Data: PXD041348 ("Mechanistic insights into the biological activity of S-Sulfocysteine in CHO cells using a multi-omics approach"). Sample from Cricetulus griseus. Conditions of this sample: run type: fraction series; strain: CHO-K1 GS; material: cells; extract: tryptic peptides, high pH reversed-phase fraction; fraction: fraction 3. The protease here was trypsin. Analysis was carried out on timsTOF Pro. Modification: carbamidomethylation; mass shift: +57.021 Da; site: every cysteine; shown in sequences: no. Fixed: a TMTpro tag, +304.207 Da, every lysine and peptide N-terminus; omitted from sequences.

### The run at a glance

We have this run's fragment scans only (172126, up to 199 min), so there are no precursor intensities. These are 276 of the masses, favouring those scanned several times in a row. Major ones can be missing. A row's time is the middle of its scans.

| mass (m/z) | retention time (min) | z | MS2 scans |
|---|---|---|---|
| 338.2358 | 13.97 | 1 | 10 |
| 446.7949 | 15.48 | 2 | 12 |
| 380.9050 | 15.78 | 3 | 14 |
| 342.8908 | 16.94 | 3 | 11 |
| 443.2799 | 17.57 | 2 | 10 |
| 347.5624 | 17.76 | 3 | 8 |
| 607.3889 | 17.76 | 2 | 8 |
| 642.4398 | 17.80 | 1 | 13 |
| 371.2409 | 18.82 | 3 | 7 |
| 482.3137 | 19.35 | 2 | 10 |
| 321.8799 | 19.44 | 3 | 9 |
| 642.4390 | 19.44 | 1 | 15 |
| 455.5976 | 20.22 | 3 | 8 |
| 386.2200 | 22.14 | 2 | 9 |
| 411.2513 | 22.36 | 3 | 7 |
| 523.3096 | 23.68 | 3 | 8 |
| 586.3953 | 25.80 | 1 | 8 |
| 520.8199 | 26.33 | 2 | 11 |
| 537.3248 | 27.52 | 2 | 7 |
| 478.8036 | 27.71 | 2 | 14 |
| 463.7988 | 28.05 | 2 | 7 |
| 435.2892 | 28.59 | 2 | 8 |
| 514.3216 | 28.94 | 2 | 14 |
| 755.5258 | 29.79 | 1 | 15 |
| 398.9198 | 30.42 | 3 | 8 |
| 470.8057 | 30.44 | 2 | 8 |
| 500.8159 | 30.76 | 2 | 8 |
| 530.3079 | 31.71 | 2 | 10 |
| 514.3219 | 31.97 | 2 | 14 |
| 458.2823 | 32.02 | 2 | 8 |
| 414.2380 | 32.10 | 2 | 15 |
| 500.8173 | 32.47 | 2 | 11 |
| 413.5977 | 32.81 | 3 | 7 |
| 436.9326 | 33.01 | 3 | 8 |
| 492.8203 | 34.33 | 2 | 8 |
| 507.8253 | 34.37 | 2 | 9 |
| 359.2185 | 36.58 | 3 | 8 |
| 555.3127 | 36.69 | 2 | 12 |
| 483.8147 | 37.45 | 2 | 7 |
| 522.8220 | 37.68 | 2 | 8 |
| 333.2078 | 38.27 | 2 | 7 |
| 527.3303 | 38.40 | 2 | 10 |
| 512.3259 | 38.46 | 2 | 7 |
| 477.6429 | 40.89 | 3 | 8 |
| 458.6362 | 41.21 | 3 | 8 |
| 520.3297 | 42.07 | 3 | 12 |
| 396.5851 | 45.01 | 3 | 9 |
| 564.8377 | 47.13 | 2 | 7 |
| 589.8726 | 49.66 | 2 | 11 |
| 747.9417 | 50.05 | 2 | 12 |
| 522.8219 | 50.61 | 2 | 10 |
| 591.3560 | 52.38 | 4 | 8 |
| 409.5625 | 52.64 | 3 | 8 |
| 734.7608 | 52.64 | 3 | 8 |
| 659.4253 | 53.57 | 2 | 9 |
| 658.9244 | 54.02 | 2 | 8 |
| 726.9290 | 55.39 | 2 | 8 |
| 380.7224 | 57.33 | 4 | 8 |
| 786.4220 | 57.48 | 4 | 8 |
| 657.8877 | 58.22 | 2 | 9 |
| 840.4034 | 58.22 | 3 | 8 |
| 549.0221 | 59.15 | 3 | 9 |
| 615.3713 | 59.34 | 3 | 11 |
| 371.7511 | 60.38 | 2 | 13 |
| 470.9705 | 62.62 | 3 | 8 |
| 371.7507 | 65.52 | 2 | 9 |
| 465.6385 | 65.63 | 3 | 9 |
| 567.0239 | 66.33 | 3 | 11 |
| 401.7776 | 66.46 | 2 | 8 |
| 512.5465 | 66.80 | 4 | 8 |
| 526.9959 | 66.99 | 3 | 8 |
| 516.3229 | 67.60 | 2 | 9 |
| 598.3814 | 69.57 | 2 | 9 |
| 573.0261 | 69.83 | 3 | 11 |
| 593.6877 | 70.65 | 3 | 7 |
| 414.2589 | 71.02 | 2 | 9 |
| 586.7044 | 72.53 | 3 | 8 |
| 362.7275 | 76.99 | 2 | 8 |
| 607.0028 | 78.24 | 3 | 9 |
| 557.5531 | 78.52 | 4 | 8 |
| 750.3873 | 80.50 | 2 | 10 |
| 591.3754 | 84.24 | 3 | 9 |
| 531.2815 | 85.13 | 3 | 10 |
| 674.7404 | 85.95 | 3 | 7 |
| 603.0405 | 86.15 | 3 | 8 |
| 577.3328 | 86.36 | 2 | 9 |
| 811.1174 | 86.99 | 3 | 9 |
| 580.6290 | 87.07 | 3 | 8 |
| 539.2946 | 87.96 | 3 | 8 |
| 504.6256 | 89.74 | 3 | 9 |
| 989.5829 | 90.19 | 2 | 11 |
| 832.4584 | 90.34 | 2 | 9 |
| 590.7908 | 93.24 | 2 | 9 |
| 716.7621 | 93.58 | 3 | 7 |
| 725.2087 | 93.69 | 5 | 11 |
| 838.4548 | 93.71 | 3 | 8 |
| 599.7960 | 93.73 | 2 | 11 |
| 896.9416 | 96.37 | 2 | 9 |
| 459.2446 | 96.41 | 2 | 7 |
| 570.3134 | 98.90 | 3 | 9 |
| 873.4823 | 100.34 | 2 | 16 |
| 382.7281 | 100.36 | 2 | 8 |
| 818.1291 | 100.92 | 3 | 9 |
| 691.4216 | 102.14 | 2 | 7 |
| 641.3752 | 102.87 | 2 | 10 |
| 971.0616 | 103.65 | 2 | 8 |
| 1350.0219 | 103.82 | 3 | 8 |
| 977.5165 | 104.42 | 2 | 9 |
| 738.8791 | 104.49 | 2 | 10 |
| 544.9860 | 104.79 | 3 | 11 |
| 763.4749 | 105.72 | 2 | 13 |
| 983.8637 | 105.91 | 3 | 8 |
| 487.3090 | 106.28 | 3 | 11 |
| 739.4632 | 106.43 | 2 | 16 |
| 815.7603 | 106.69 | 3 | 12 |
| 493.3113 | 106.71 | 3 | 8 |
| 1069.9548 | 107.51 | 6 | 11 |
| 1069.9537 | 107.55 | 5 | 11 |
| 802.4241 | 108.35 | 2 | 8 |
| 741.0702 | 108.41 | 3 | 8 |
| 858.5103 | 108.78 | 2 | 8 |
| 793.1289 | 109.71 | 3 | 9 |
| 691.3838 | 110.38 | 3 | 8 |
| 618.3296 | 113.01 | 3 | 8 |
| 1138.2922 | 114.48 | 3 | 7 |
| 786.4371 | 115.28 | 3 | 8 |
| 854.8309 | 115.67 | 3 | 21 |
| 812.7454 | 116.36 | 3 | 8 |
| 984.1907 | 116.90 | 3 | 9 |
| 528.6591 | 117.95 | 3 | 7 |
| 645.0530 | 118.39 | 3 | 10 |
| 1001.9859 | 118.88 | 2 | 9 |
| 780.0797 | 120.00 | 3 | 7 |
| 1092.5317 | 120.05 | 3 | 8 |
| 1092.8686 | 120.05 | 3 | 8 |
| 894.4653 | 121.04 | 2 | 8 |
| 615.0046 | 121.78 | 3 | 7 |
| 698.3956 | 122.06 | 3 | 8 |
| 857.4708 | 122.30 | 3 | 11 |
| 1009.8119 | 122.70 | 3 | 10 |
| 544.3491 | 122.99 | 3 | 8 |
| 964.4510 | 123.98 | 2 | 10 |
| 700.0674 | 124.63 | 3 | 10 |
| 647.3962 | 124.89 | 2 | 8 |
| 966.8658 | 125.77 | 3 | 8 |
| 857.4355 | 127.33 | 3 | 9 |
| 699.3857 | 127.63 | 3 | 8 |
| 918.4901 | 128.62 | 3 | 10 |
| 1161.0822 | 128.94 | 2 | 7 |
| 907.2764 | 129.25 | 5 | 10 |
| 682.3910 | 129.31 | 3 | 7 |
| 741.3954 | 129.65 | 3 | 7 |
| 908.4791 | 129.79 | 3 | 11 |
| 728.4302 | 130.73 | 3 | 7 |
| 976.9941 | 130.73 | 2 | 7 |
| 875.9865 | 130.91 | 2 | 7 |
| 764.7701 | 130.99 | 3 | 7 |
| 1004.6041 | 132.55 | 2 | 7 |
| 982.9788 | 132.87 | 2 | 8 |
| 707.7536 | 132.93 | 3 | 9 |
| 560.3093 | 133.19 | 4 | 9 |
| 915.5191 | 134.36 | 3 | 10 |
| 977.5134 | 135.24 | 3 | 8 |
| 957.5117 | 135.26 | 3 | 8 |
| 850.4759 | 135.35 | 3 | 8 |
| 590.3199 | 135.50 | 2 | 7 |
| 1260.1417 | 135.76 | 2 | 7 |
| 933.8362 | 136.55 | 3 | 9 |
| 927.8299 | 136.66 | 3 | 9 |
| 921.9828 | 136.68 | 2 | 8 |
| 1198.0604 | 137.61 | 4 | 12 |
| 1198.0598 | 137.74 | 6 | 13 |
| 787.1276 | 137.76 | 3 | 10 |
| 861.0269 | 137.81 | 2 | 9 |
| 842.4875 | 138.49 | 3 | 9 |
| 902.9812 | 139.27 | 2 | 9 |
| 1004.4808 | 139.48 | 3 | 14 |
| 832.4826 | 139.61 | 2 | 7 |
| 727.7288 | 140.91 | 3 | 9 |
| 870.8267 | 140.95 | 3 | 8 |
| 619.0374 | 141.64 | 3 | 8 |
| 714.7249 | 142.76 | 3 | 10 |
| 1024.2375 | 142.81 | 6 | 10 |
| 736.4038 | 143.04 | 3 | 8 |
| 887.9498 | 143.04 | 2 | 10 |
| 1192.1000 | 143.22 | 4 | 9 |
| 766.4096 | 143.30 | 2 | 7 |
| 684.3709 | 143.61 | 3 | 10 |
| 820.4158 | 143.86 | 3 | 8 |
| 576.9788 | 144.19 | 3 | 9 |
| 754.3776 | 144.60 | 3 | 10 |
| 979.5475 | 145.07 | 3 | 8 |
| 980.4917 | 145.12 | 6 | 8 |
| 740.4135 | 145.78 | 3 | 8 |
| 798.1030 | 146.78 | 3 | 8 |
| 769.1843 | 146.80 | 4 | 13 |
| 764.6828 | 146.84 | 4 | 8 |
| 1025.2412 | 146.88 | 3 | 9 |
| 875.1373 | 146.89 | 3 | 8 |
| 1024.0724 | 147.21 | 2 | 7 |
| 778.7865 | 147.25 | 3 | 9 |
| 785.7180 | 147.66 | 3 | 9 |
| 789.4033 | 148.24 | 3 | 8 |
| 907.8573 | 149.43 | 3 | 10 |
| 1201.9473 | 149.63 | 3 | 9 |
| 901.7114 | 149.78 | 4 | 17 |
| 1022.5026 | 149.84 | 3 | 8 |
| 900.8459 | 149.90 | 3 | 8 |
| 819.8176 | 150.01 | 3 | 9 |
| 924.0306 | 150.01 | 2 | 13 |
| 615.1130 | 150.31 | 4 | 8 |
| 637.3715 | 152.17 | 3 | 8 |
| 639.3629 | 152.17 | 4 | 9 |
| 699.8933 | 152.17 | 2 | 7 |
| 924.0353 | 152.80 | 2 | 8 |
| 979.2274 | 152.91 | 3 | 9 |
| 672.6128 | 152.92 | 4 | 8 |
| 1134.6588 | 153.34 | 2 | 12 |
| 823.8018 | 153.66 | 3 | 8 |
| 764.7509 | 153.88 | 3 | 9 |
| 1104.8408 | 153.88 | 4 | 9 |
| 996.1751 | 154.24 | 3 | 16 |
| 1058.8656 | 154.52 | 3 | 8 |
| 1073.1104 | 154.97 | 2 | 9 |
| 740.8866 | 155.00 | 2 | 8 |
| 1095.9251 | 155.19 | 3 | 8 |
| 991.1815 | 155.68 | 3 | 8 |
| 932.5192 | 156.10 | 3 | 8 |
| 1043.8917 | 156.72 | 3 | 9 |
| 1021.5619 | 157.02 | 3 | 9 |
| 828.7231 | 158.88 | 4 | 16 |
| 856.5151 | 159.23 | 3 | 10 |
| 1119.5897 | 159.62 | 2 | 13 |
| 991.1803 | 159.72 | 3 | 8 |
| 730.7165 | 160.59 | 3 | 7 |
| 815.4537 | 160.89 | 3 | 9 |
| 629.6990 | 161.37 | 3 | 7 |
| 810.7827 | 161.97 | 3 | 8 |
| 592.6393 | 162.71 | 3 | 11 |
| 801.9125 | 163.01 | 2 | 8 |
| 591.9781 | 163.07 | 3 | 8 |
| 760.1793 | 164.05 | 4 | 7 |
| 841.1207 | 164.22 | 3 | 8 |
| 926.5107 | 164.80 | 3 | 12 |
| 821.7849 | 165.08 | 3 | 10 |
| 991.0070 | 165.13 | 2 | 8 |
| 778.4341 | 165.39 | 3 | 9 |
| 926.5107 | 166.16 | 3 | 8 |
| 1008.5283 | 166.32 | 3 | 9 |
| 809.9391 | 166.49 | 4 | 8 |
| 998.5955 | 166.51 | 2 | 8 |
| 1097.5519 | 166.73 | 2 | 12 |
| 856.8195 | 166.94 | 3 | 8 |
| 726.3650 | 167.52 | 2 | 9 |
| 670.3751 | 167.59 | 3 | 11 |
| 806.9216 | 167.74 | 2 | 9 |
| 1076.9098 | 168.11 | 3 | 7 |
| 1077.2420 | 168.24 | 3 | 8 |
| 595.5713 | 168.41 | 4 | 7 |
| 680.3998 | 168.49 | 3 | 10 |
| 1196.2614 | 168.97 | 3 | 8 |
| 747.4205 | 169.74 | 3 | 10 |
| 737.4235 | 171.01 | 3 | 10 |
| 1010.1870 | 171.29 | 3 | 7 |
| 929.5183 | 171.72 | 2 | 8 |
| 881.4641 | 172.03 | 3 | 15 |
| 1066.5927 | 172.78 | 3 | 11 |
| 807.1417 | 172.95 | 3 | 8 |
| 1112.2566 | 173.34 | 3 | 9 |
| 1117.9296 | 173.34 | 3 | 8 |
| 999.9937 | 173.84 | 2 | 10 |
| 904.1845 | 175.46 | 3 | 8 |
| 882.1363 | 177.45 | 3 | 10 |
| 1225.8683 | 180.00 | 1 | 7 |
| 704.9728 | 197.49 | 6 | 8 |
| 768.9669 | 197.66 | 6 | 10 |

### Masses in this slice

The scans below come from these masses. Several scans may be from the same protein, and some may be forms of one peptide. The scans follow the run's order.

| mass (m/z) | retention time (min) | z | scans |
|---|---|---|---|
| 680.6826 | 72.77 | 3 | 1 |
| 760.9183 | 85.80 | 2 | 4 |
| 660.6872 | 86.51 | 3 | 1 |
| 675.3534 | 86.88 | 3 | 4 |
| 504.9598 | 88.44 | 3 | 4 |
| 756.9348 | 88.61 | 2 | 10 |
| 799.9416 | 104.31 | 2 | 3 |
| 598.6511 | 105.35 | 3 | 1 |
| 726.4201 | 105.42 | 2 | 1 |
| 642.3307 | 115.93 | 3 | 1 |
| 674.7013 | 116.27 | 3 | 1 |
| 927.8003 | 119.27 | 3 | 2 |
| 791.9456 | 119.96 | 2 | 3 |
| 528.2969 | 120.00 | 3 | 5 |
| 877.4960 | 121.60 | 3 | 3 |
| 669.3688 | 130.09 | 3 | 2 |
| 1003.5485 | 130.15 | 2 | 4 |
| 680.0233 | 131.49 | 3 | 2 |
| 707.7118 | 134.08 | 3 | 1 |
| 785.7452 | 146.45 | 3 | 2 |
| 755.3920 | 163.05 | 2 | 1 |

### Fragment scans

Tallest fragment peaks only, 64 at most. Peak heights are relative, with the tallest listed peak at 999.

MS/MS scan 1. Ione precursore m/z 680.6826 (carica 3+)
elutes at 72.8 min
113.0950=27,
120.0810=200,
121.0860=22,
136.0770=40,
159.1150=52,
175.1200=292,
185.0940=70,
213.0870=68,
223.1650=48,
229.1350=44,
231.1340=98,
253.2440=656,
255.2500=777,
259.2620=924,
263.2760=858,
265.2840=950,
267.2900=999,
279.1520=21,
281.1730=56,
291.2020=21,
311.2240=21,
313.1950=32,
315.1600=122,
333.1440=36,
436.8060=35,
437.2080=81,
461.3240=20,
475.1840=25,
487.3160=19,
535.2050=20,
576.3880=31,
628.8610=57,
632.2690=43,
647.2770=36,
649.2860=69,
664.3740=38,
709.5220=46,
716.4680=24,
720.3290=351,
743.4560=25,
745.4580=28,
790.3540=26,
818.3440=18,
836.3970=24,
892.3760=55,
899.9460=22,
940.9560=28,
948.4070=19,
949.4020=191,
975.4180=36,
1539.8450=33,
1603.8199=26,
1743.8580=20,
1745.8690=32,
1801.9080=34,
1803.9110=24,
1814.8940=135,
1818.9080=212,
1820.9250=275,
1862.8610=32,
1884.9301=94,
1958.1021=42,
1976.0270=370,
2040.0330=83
Proposed peptide: KYTM[Oxidation]GDAPDFDR
Conf.: 90%
Other possibilities: n/a
Protein: Glutathione S-transferase Mu 4 (H671_1g2857, A0A061IJC4)
Peaks accounted for:
120.08 → imm. F
121.09 → imm. F isotope
136.08 → imm. Y
175.12 → y1
437.21 → y3
535.21 → y4-NH3
632.27 → y5-NH3
649.29 → y5
709.52 → a1
720.33 → y6
818.34 → y7-NH3
892.38 → y8
975.42 → y9-CH4SO
1603.82 → b9
1801.91 → b11-CH4SO
2040.03 → prec

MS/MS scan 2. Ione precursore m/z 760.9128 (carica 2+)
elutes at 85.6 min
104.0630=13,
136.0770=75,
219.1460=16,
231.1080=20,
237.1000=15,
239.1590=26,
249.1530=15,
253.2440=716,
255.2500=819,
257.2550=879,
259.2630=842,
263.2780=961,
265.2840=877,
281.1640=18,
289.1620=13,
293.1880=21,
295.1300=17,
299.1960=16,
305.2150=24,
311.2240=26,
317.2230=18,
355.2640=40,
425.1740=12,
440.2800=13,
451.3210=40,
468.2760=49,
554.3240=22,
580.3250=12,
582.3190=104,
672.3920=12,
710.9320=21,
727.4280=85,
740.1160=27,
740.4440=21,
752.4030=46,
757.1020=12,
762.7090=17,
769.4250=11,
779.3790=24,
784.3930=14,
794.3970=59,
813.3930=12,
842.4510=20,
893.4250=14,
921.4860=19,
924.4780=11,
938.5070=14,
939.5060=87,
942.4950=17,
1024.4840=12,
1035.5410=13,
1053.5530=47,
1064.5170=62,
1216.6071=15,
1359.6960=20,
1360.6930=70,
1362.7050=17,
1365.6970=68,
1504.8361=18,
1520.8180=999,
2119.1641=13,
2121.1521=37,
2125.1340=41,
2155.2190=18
Proposed peptide: YNPDFEK
Conf.: 90%
Other possibilities: n/a
Protein: Glutathione S-transferase Mu 4 (H671_1g2857, A0A061IJC4)
Peaks accounted for:
136.08 → imm. Y
305.22 → cleaved tag
440.28 → a1
451.32 → y1
468.28 → b1
554.32 → a2
582.32 → b2
727.43 → y3
752.40 → prec-NH3++
794.40 → b4
842.45 → y4
939.51 → y5
1035.54 → y6-H2O
1053.55 → y6
1520.82 → prec

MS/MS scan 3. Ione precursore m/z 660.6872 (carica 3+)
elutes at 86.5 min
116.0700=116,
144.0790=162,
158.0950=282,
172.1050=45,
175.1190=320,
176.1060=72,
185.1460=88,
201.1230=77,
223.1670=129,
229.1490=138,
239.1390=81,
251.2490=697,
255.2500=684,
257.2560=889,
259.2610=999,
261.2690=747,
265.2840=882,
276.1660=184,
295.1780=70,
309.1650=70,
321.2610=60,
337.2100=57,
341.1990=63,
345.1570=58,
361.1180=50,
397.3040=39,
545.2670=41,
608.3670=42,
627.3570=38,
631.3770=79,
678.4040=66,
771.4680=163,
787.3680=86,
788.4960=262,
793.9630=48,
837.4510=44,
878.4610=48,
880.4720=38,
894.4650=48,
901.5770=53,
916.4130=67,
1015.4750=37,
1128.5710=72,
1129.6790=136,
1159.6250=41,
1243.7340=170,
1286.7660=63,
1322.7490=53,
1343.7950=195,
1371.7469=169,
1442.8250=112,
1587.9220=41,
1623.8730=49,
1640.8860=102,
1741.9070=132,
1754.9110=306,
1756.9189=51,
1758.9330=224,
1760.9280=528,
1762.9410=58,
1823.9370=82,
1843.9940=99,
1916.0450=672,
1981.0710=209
Proposed peptide: IRVDIVENQAM[Oxidation]DTR
Conf.: 90%
Other possibilities: n/a
Protein: Glutathione S-transferase Mu 4 (H671_1g2857, A0A061IJC4)
Peaks accounted for:
158.10 → y1-NH3
175.12 → y1
276.17 → y2
545.27 → y5-CH4SO
771.47 → b4-NH3
787.37 → y7-CH4SO
788.50 → b4
894.47 → b13-H2O++
901.58 → b5
916.41 → y8-CH4SO
1015.48 → y9-CH4SO
1129.68 → b7
1243.73 → b8
1442.83 → b10
1640.89 → b12-CH4SO

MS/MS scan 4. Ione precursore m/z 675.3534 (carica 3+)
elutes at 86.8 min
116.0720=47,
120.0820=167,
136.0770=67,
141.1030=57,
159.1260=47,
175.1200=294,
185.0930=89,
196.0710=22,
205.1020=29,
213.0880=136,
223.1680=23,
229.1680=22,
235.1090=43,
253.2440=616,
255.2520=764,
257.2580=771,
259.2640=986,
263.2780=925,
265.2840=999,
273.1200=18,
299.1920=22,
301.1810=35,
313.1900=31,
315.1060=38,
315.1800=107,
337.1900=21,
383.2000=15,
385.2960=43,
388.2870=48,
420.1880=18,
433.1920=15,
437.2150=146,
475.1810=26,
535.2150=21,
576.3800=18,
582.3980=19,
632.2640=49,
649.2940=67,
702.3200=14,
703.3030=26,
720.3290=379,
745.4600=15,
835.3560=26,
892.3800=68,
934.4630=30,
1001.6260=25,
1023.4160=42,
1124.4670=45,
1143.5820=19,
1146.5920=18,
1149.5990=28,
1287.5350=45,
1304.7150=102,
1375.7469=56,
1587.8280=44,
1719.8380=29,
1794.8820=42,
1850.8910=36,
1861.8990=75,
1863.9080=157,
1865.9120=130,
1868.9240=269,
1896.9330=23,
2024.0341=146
Against scan 1, this peptide measures about 15.99 Da lighter. Recurring here: scan 1's y1, y3, y5, y6 and y8. Shifted by that mass: that scan's b9 to 1587.83.
Proposed peptide: KYTMGDAPDFDR
Conf.: 99%
Other possibilities: n/a
Protein: Glutathione S-transferase Mu 4 (H671_1g2857, A0A061IJC4)
Peaks accounted for:
120.08 → imm. F
136.08 → imm. Y
175.12 → y1
273.12 → y2-NH3
420.19 → y3-NH3
437.22 → y3
535.22 → y4-NH3
632.26 → y5-NH3
649.29 → y5
702.32 → y6-H2O
703.30 → y6-NH3
720.33 → y6
835.36 → y7
892.38 → y8
1001.63 → b3
1023.42 → y9
1124.47 → y10
1287.54 → y11
1304.72 → b6
1375.75 → b7
1587.83 → b9
2024.03 → prec

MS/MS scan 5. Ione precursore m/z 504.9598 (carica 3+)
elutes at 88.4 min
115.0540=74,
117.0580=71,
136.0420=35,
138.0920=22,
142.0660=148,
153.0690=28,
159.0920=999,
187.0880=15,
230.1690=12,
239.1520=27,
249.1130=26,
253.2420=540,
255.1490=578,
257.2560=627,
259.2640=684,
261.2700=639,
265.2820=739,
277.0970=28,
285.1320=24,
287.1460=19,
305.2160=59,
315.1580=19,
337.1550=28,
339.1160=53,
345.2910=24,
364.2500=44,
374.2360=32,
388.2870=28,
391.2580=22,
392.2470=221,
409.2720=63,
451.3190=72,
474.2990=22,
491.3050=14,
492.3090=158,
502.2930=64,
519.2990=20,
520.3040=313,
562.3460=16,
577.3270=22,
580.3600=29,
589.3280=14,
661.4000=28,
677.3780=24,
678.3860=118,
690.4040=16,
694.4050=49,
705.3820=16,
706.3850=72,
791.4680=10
Proposed peptide: SQWLNEK
Conf.: 99%
Other possibilities: n/a
Protein: Glutathione S-transferase Mu 4 (H671_1g2857, A0A061IJC4)
Peaks accounted for:
159.09 → imm. W
305.22 → cleaved tag
364.25 → a1
392.25 → b1
451.32 → y1
492.31 → a2
502.29 → b2-H2O
520.30 → b2
562.35 → y2-H2O
580.36 → y2
677.38 → y3-NH3
678.39 → a3
694.41 → y3
706.39 → b3

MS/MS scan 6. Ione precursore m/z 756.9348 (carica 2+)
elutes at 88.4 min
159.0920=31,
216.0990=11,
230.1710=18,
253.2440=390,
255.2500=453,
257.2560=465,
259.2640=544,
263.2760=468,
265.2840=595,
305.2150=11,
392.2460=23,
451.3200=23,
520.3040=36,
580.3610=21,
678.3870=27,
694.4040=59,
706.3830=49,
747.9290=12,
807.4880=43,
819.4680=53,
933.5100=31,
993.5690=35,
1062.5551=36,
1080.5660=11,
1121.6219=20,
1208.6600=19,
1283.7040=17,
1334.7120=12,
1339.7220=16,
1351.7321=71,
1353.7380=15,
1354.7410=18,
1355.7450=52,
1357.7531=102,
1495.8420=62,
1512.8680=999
The same neutral mass as scan 5, at another charge and at about the same time. Shared peaks include scan 5's b1, b2, b3, y1, y2 and y3.
Proposed peptide: SQWLNEK
Conf.: 90%
Other possibilities: n/a
Protein: Glutathione S-transferase Mu 4 (H671_1g2857, A0A061IJC4)
Peaks accounted for:
159.09 → imm. W
305.22 → cleaved tag
392.25 → b1
451.32 → y1
520.30 → b2
580.36 → y2
678.39 → a3
694.40 → y3
706.38 → b3
747.93 → prec-H2O++
807.49 → y4
819.47 → b4
933.51 → b5
993.57 → y5
1062.56 → b6
1121.62 → y6
1512.87 → prec

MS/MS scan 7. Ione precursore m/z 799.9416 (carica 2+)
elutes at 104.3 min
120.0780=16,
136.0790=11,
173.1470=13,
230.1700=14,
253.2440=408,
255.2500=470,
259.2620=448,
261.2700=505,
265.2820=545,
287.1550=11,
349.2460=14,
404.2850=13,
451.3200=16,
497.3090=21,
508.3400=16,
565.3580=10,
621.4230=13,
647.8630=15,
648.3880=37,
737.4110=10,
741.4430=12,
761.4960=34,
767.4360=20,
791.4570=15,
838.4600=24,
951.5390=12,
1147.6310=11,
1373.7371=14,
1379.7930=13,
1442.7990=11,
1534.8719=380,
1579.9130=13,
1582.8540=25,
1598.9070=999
Proposed peptide: M[Oxidation]YSEFLGK
Conf.: 90%
Other possibilities: n/a
Protein: Glutathione S-transferase Mu 4 (H671_1g2857, A0A061IJC4)
Peaks accounted for:
120.08 → imm. F
451.32 → y1
508.34 → y2
621.42 → y3
1147.63 → y7

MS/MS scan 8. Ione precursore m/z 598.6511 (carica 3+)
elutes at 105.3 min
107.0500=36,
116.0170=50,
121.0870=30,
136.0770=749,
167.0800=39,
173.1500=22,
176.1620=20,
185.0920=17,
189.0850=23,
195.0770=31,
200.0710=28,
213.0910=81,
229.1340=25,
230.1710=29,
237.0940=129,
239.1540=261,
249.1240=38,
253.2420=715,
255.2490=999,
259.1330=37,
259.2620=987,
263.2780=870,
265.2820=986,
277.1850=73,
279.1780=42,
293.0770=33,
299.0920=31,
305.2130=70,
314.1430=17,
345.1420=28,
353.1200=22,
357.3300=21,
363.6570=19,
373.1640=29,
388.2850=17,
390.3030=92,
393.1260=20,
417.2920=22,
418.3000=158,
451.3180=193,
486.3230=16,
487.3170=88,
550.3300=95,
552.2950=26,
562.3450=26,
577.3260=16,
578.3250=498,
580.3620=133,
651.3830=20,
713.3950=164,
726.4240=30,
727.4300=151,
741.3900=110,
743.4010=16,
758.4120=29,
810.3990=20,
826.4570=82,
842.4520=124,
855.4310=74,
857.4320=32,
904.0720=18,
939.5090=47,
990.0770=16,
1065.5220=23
Relative to scan 2, this peptide measures about 273.12 Da heavier. Recurring here: scan 2's y1, y3, y4 and y5. Moved by the same mass: that scan's b1 to 741.39 (b3 here), b2 to 855.43 (b4 here).
Proposed peptide: LCYNPDFEK
Conf.: 99%
Other possibilities: n/a
Protein: Glutathione S-transferase Mu 4 (H671_1g2857, A0A061IJC4)
Peaks accounted for:
136.08 → imm. Y
305.21 → cleaved tag
390.30 → a1
418.30 → b1
451.32 → y1
550.33 → a2
562.35 → y2-H2O
578.33 → b2
580.36 → y2
713.40 → a3
727.43 → y3
741.39 → b3
842.45 → y4
855.43 → b4
939.51 → y5

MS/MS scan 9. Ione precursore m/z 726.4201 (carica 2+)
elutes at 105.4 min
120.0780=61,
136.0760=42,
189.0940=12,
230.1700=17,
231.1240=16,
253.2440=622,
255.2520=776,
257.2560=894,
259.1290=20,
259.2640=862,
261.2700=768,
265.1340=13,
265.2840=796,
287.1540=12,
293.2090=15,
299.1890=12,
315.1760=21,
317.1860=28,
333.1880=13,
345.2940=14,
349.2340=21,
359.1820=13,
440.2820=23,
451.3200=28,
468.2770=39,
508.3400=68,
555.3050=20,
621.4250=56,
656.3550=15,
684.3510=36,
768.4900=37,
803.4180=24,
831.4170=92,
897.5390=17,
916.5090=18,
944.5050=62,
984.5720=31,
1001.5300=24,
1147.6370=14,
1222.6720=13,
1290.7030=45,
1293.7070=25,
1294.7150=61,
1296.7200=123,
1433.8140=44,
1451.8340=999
Compared with scan 7, this peptide measures about 147.04 Da lighter. Shared peaks include that scan's y1, y2 and y3.
Proposed peptide: YSEFLGK
Conf.: 90%
Other possibilities: n/a
Protein: Glutathione S-transferase Mu 4 (H671_1g2857, A0A061IJC4)
Peaks accounted for:
120.08 → imm. F
136.08 → imm. Y
440.28 → a1
451.32 → y1
468.28 → b1
508.34 → y2
555.31 → b2
621.43 → y3
656.36 → a3
684.35 → b3
768.49 → y4
831.42 → b4
897.54 → y5
916.51 → a5
944.51 → b5
984.57 → y6
1001.53 → b6
1451.83 → prec

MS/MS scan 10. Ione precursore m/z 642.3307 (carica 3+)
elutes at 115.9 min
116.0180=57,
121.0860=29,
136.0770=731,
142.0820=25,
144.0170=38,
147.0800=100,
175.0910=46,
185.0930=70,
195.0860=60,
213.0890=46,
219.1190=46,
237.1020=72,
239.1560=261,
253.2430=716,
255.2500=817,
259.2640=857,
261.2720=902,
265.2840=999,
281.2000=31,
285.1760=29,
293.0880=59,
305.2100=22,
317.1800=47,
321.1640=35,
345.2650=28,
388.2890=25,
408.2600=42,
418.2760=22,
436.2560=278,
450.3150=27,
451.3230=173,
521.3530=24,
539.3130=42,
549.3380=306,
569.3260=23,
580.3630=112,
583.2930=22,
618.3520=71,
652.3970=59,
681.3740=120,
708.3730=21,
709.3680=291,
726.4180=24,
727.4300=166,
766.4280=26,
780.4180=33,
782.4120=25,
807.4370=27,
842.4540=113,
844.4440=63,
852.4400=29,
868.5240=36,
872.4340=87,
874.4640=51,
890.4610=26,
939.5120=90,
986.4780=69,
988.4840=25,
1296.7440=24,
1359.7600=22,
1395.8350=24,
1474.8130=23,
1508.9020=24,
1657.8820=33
Compared with scan 8, this peptide measures about 131.04 Da heavier. The peaks in common include that scan's y1, y2, y3, y4 and y5. Moved by the same mass: that scan's b1 to 549.34 (b2 here), b2 to 709.37 (b3 here), b3 to 872.43 (b4 here), b4 to 986.48 (b5 here).
Proposed peptide: MLCYNPDFEK
Conf.: 99%
Other possibilities: n/a
Protein: Glutathione S-transferase Mu 4 (H671_1g2857, A0A061IJC4)
Peaks accounted for:
136.08 → imm. Y
408.26 → a1
436.26 → b1
451.32 → y1
549.34 → b2
580.36 → y2
681.37 → a3
709.37 → b3
727.43 → y3
842.45 → y4
844.44 → a4
872.43 → b4
939.51 → y5
986.48 → b5

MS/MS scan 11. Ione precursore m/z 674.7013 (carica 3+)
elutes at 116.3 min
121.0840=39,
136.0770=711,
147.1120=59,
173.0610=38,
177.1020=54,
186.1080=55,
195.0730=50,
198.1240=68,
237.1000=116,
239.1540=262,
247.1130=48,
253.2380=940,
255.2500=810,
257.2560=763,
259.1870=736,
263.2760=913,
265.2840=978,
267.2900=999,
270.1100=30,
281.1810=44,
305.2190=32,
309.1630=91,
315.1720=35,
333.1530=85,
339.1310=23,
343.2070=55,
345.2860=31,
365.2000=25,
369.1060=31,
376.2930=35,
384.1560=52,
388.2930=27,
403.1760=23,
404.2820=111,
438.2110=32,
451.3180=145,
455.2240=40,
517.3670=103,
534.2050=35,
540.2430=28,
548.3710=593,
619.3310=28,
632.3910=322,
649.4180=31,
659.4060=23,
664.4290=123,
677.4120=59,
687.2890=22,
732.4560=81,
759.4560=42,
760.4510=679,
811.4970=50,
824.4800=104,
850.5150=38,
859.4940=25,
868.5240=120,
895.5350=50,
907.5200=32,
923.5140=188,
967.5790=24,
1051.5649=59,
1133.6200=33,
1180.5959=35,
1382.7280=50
Proposed peptide: VLDQYQM[Oxidation]FEPK
Conf.: 99%
Other possibilities: n/a
Protein: Glutathione S-transferase Mu 4 (H671_1g2857, A0A061IJC4)
Peaks accounted for:
136.08 → imm. Y
404.28 → b1
451.32 → y1
517.37 → b2
548.37 → y2
632.39 → b3
659.41 → y3-H2O
677.41 → y3
732.46 → a4
760.45 → b4
824.48 → y4
907.52 → y5-CH4SO
923.51 → b5
1051.56 → b6
1180.60 → b7-H2O

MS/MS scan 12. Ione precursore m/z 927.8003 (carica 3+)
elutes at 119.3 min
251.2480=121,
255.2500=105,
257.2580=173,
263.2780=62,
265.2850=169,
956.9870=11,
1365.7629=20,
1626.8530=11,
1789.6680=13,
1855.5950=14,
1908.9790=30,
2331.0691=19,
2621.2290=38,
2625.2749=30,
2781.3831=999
Proposed peptide: YTMGDAPDFDRSQWLNEK
Conf.: 60%
Other possibilities: anything else (prob. 40%)
Protein: Glutathione S-transferase Mu 4 (H671_1g2857, A0A061IJC4), if the peptide is right
Peaks accounted for:
1626.85 → y10
2331.07 → b17
2781.38 → prec

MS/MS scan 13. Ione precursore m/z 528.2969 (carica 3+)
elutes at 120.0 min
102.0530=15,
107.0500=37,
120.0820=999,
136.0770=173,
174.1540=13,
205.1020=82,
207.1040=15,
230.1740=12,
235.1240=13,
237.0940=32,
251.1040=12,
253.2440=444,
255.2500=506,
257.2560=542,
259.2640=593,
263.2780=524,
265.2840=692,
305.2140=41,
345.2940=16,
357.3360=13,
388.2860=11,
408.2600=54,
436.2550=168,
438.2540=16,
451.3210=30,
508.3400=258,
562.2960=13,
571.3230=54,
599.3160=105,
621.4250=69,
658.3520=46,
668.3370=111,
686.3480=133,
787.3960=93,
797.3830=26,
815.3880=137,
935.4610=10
Compared with scan 7, this peptide measures about 16.00 Da lighter. Shared peaks include that scan's y1, y2 and y3.
Proposed peptide: MYSEFLGK
Conf.: 99%
Other possibilities: n/a
Protein: Glutathione S-transferase Mu 4 (H671_1g2857, A0A061IJC4)
Peaks accounted for:
120.08 → imm. F
136.08 → imm. Y
305.21 → cleaved tag
408.26 → a1
436.26 → b1
451.32 → y1
508.34 → y2
571.32 → a2
599.32 → b2
621.43 → y3
658.35 → a3
668.34 → b3-H2O
686.35 → b3
787.40 → a4
797.38 → b4-H2O
815.39 → b4

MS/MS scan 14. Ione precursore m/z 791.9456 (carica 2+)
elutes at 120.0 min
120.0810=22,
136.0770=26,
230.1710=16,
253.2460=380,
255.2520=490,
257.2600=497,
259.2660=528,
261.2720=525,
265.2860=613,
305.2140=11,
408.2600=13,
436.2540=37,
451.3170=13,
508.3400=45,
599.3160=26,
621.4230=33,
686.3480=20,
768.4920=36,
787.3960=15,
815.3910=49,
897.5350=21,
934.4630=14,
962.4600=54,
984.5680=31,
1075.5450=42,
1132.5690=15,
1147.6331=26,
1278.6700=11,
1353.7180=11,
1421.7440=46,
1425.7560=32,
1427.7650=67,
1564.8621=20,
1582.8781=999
The same neutral mass as scan 13, in a different charge state and at about the same time. The peaks in common include scan 13's b1, b2, b3, b4, y1, y2 and y3.
Proposed peptide: MYSEFLGK
Conf.: 90%
Other possibilities: n/a
Protein: Glutathione S-transferase Mu 4 (H671_1g2857, A0A061IJC4)
Peaks accounted for:
120.08 → imm. F
136.08 → imm. Y
305.21 → cleaved tag
408.26 → a1
436.25 → b1
451.32 → y1
508.34 → y2
599.32 → b2
621.42 → y3
686.35 → b3
768.49 → y4
787.40 → a4
815.39 → b4
897.54 → y5
934.46 → a5
962.46 → b5
984.57 → y6
1075.55 → b6
1132.57 → b7
1147.63 → y7
1582.88 → prec

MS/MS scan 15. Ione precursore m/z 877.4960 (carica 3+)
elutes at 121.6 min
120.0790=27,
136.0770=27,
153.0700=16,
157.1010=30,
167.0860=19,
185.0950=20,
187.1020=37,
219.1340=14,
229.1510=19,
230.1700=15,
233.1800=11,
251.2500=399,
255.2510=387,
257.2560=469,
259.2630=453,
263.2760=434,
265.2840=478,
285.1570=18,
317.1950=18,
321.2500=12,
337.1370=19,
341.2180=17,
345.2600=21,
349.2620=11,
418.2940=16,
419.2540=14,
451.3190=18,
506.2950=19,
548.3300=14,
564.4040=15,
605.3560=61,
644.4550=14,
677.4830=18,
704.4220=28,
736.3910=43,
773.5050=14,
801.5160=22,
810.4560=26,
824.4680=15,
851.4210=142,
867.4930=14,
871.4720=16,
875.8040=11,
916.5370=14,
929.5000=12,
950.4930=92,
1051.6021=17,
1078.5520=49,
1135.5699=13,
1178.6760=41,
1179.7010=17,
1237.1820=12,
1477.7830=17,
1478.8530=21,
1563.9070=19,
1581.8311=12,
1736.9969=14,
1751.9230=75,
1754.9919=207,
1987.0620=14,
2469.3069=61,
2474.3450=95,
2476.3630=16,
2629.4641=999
Proposed peptide: LLLEYTDSSYEEKK
Conf.: 90%
Other possibilities: n/a
Protein: Glutathione S-transferase Mu 4 (H671_1g2857, A0A061IJC4)
Peaks accounted for:
136.08 → imm. Y
418.29 → b1
451.32 → y1
644.46 → b3
773.51 → b4
929.50 → y10++
1478.85 → y7

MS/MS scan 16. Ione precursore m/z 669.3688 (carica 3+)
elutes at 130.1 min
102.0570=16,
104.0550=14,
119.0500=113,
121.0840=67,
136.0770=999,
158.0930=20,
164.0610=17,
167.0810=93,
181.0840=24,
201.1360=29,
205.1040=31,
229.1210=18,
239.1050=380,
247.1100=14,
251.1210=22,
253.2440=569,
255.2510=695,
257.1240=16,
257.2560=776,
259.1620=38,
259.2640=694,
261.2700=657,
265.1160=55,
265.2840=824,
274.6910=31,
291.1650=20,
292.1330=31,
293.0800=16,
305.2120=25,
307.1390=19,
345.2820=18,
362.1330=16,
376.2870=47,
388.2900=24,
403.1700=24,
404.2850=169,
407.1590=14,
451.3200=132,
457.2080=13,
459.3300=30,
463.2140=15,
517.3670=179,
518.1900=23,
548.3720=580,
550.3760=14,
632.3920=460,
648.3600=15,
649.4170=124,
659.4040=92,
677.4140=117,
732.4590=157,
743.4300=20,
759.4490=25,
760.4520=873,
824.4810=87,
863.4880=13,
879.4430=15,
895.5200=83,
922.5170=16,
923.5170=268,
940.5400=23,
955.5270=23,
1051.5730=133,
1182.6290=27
Relative to scan 11, the neutral mass is about 16.00 Da lighter. The peaks in common include that scan's b3, b4, b5, b6, y1, y2, y3 and y4.
Proposed peptide: VLDQYQMFEPK
Conf.: 99%
Other possibilities: n/a
Protein: Glutathione S-transferase Mu 4 (H671_1g2857, A0A061IJC4)
Peaks accounted for:
104.06 → imm. M
136.08 → imm. Y
274.69 → y2++
305.21 → cleaved tag
376.29 → a1
404.29 → b1
407.16 → internal-DQY
451.32 → y1
517.37 → b2
548.37 → y2
632.39 → b3
659.40 → y3-H2O
677.41 → y3
732.46 → a4
743.43 → b4-NH3
760.45 → b4
824.48 → y4
895.52 → a5
923.52 → b5
955.53 → y5
1051.57 → b6
1182.63 → b7

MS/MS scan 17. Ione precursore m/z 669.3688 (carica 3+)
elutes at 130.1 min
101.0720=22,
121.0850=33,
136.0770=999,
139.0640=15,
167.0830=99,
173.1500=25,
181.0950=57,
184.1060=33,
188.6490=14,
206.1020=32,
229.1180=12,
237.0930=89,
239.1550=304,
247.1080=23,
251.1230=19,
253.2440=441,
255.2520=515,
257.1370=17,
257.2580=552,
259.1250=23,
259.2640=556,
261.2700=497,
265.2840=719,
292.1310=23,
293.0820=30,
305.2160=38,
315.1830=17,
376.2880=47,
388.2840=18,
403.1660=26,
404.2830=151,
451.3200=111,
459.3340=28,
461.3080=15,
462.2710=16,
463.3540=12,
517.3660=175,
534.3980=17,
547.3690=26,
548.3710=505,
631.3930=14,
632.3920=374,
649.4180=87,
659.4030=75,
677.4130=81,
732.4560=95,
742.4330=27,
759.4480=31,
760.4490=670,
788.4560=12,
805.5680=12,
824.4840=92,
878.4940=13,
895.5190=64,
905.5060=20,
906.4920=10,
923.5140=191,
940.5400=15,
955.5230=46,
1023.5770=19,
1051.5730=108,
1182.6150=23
Same precursor as scan 16 and at about the same time. Recurring here: scan 16's b5, b6, b7, y1, y2, y3, y4 and y5.
Proposed peptide: VLDQYQMFEPK
Conf.: 99%
Other possibilities: n/a
Protein: Glutathione S-transferase Mu 4 (H671_1g2857, A0A061IJC4)
Peaks accounted for:
101.07 → imm. Q
136.08 → imm. Y
229.12 → internal-LD
292.13 → internal-QY
305.22 → cleaved tag
376.29 → a1
404.28 → b1
451.32 → y1
517.37 → b2
548.37 → y2
632.39 → b3
659.40 → y3-H2O
677.41 → y3
732.46 → a4
742.43 → b4-H2O
760.45 → b4
824.48 → y4
895.52 → a5
905.51 → b5-H2O
906.49 → b5-NH3
923.51 → b5
955.52 → y5
1023.58 → a6
1051.57 → b6
1182.62 → b7

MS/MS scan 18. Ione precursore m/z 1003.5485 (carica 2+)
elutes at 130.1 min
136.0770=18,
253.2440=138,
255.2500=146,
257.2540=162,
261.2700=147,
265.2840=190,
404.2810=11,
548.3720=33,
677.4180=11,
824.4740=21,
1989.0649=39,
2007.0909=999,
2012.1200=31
The same neutral mass as scan 16, at another charge and at about the same time. The peaks in common include that scan's b1, y2, y3 and y4.
Proposed peptide: VLDQYQMFEPK
Conf.: 90%
Other possibilities: n/a
Protein: Glutathione S-transferase Mu 4 (H671_1g2857, A0A061IJC4)
Peaks accounted for:
136.08 → imm. Y
404.28 → b1
548.37 → y2
677.42 → y3
824.47 → y4

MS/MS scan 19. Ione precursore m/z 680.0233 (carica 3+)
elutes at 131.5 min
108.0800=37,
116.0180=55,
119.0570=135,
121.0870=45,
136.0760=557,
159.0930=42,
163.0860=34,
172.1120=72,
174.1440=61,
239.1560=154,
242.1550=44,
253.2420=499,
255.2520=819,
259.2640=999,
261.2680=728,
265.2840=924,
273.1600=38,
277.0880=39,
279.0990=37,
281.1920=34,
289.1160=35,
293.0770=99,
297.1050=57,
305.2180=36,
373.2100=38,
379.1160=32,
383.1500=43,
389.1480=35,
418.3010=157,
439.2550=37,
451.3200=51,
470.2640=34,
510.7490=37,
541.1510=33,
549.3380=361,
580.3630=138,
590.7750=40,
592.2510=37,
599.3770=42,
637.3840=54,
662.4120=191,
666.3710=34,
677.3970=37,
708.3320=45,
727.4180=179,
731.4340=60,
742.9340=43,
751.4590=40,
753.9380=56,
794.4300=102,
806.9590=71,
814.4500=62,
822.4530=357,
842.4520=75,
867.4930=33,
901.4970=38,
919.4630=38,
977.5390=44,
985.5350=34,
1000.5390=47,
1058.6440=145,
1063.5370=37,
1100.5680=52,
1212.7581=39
Against scan 10, the neutral mass is about 113.08 Da heavier. The peaks in common include that scan's y1, y2, y3 and y4. Shifted by that mass: that scan's b1 to 549.34 (b2 here), b2 to 662.41 (b3 here), b3 to 822.45 (b4 here).
Proposed peptide: IMLCYNPDFEK
Conf.: 99%
Other possibilities: n/a
Protein: Glutathione S-transferase Mu 4 (H671_1g2857, A0A061IJC4)
Peaks accounted for:
136.08 → imm. Y
418.30 → b1
451.32 → y1
470.26 → y5++
549.34 → b2
580.36 → y2
662.41 → b3
727.42 → y3
822.45 → b4
842.45 → y4
985.54 → b5

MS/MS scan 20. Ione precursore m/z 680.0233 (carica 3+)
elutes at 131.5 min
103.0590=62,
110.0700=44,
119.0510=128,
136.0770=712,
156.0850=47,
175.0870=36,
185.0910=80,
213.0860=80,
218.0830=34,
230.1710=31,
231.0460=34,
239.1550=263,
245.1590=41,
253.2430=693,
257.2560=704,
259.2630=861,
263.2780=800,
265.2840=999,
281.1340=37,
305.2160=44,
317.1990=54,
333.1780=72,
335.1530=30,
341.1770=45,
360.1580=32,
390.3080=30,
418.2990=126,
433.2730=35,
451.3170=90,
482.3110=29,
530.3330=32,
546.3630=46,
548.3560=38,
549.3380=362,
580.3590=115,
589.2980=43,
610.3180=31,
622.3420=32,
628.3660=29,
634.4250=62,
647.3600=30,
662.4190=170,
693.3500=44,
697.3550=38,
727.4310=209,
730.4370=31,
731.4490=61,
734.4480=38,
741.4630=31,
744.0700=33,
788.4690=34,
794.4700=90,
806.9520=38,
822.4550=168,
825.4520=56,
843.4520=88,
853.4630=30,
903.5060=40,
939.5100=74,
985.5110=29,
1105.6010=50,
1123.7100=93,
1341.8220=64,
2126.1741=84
The same precursor as scan 19 and at about the same time. Shared peaks include that scan's b1, b2, b3, b4, y1, y2 and y3.
Proposed peptide: IMLCYNPDFEK
Conf.: 99%
Other possibilities: n/a
Protein: Glutathione S-transferase Mu 4 (H671_1g2857, A0A061IJC4)
Peaks accounted for:
136.08 → imm. Y
305.22 → cleaved tag
390.31 → a1
418.30 → b1
451.32 → y1
549.34 → b2
580.36 → y2
634.43 → a3
662.42 → b3
727.43 → y3
822.46 → b4
939.51 → y5
985.51 → b5

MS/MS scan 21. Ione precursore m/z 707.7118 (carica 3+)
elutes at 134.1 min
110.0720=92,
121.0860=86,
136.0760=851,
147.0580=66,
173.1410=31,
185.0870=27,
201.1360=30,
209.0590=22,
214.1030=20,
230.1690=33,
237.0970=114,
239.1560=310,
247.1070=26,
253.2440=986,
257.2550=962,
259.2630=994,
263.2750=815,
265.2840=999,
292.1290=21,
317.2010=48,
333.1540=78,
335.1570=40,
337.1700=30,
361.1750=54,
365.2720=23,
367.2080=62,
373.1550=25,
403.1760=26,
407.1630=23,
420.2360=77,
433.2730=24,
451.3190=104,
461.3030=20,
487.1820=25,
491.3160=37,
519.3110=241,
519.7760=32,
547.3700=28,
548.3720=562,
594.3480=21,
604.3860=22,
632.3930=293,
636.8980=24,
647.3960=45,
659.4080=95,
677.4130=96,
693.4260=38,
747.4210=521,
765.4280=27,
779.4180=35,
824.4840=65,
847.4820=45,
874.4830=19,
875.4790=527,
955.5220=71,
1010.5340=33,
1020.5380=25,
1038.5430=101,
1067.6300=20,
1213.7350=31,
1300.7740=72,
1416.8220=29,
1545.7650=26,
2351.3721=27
Relative to scan 16, this peptide measures about 115.03 Da heavier. Recurring here: that scan's y1, y2, y3, y4 and y5. Shifted by that mass: scan 16's b1 to 519.31 (b2 here), b2 to 632.39 (b3 here), b3 to 747.42 (b4 here), b4 to 875.48 (b5 here), b5 to 1038.54 (b6 here).
Proposed peptide: DVLDQYQMFEPK
Conf.: 99%
Other possibilities: n/a
Protein: Glutathione S-transferase Mu 4 (H671_1g2857, A0A061IJC4)
Peaks accounted for:
136.08 → imm. Y
420.24 → b1
451.32 → y1
491.32 → a2
519.31 → b2
548.37 → y2
632.39 → b3
659.41 → y3-H2O
677.41 → y3
747.42 → b4
824.48 → y4
847.48 → a5
875.48 → b5
955.52 → y5
1020.54 → b6-H2O
1038.54 → b6

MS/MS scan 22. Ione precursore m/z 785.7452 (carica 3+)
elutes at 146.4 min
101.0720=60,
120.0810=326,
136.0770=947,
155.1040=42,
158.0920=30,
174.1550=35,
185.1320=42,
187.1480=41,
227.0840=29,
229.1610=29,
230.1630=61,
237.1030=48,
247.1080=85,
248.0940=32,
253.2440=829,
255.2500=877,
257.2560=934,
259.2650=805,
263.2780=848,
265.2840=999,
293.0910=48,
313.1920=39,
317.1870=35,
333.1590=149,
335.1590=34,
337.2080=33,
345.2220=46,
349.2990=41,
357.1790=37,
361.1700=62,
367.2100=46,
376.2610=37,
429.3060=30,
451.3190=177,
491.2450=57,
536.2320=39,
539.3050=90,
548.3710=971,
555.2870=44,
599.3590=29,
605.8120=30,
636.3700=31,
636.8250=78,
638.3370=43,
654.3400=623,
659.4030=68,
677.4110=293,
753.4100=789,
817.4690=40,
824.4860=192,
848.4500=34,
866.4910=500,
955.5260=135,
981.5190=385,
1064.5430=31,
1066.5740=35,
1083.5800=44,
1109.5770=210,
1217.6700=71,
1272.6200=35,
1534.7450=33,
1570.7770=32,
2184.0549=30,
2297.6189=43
Compared with scan 21, the neutral mass is about 234.10 Da heavier. The peaks in common include that scan's y1, y2, y3, y4 and y5. Moved by the same mass: scan 21's b1 to 654.34 (b3 here), b2 to 753.41 (b4 here), b3 to 866.49 (b5 here), b4 to 981.52 (b6 here), b5 to 1109.58 (b7 here).
Proposed peptide: AYDVLDQYQMFEPK
Conf.: 99%
Other possibilities: n/a
Protein: Glutathione S-transferase Mu 4 (H671_1g2857, A0A061IJC4)
Peaks accounted for:
101.07 → imm. Q
120.08 → imm. F
136.08 → imm. Y
357.18 → internal-LDQ
451.32 → y1
491.25 → internal-YDVL
548.37 → y2
654.34 → b3
659.40 → y3-H2O
677.41 → y3
753.41 → b4
824.49 → y4
866.49 → b5
955.53 → y5
981.52 → b6
1083.58 → y6
1109.58 → b7

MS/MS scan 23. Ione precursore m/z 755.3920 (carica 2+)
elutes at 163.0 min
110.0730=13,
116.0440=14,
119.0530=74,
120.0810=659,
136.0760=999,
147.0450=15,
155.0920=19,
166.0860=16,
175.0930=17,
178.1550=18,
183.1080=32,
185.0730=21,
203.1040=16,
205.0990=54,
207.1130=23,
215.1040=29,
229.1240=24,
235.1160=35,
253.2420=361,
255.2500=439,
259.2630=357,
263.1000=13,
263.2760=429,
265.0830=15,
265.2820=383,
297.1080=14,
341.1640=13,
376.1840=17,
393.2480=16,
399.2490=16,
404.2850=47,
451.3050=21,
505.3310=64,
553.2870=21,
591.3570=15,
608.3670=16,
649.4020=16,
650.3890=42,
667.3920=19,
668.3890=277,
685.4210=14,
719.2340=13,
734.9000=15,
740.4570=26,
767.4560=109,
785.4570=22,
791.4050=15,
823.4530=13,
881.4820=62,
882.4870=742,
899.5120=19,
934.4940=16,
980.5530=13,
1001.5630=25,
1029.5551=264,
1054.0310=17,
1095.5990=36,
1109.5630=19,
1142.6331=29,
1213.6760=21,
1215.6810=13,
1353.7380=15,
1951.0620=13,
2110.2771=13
Proposed peptide: VTYVDFLAYD
Conf.: 99%
Other possibilities: n/a
Protein: Glutathione S-transferase Mu 4 (H671_1g2857, A0A061IJC4)
Peaks accounted for:
120.08 → imm. F
136.08 → imm. Y
215.10 → internal-VD
263.10 → internal-DF
297.11 → y2
376.18 → internal-DFL
404.29 → b1
505.33 → b2
650.39 → b3-H2O
668.39 → b3
767.46 → b4
882.49 → b5
1001.56 → a6
1029.56 → b6
1142.63 → b7
1213.68 → b8

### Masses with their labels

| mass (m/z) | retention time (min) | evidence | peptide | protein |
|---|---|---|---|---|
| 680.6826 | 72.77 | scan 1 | KYTM[Oxidation]GDAPDFDR | Glutathione S-transferase Mu 4 (A0A061IJC4) |
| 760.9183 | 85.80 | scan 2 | YNPDFEK | Glutathione S-transferase Mu 4 (A0A061IJC4) |
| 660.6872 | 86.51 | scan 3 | IRVDIVENQAM[Oxidation]DTR | Glutathione S-transferase Mu 4 (A0A061IJC4) |
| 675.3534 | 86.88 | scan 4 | KYTMGDAPDFDR | Glutathione S-transferase Mu 4 (A0A061IJC4) |
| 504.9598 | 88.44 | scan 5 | SQWLNEK | Glutathione S-transferase Mu 4 (A0A061IJC4) |
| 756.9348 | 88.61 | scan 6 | SQWLNEK | Glutathione S-transferase Mu 4 (A0A061IJC4) |
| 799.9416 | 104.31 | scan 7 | M[Oxidation]YSEFLGK | Glutathione S-transferase Mu 4 (A0A061IJC4) |
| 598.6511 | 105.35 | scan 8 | LCYNPDFEK | Glutathione S-transferase Mu 4 (A0A061IJC4) |
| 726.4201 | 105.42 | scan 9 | YSEFLGK | Glutathione S-transferase Mu 4 (A0A061IJC4) |
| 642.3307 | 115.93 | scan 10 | MLCYNPDFEK | Glutathione S-transferase Mu 4 (A0A061IJC4) |
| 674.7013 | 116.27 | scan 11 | VLDQYQM[Oxidation]FEPK | Glutathione S-transferase Mu 4 (A0A061IJC4) |
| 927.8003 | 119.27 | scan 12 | YTMGDAPDFDRSQWLNEK (uncertain) | Glutathione S-transferase Mu 4 (A0A061IJC4), if the peptide is right |
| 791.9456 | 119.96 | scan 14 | MYSEFLGK | Glutathione S-transferase Mu 4 (A0A061IJC4) |
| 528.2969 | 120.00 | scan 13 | MYSEFLGK | Glutathione S-transferase Mu 4 (A0A061IJC4) |
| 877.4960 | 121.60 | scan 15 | LLLEYTDSSYEEKK | Glutathione S-transferase Mu 4 (A0A061IJC4) |
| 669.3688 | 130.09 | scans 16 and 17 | VLDQYQMFEPK | Glutathione S-transferase Mu 4 (A0A061IJC4) |
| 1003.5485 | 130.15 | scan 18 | VLDQYQMFEPK | Glutathione S-transferase Mu 4 (A0A061IJC4) |
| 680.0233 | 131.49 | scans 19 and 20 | IMLCYNPDFEK | Glutathione S-transferase Mu 4 (A0A061IJC4) |
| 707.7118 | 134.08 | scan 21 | DVLDQYQMFEPK | Glutathione S-transferase Mu 4 (A0A061IJC4) |
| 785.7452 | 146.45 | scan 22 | AYDVLDQYQMFEPK | Glutathione S-transferase Mu 4 (A0A061IJC4) |
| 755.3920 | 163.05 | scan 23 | VTYVDFLAYD | Glutathione S-transferase Mu 4 (A0A061IJC4) |

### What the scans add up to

- Scans 1, 2, 3, 4, 5, 6, 7, 8, 9, 10, 11, 13, 14, 15, 16, 17, 18, 19, 20, 21, 22 and 23: 14 peptides of Glutathione S-transferase Mu 4 (H671_1g2857, A0A061IJC4). These scans cover residues 303-334, 353-366, 370-380, 395-402 and 411-431 of its 764 residues. Scan 12 may belong here too.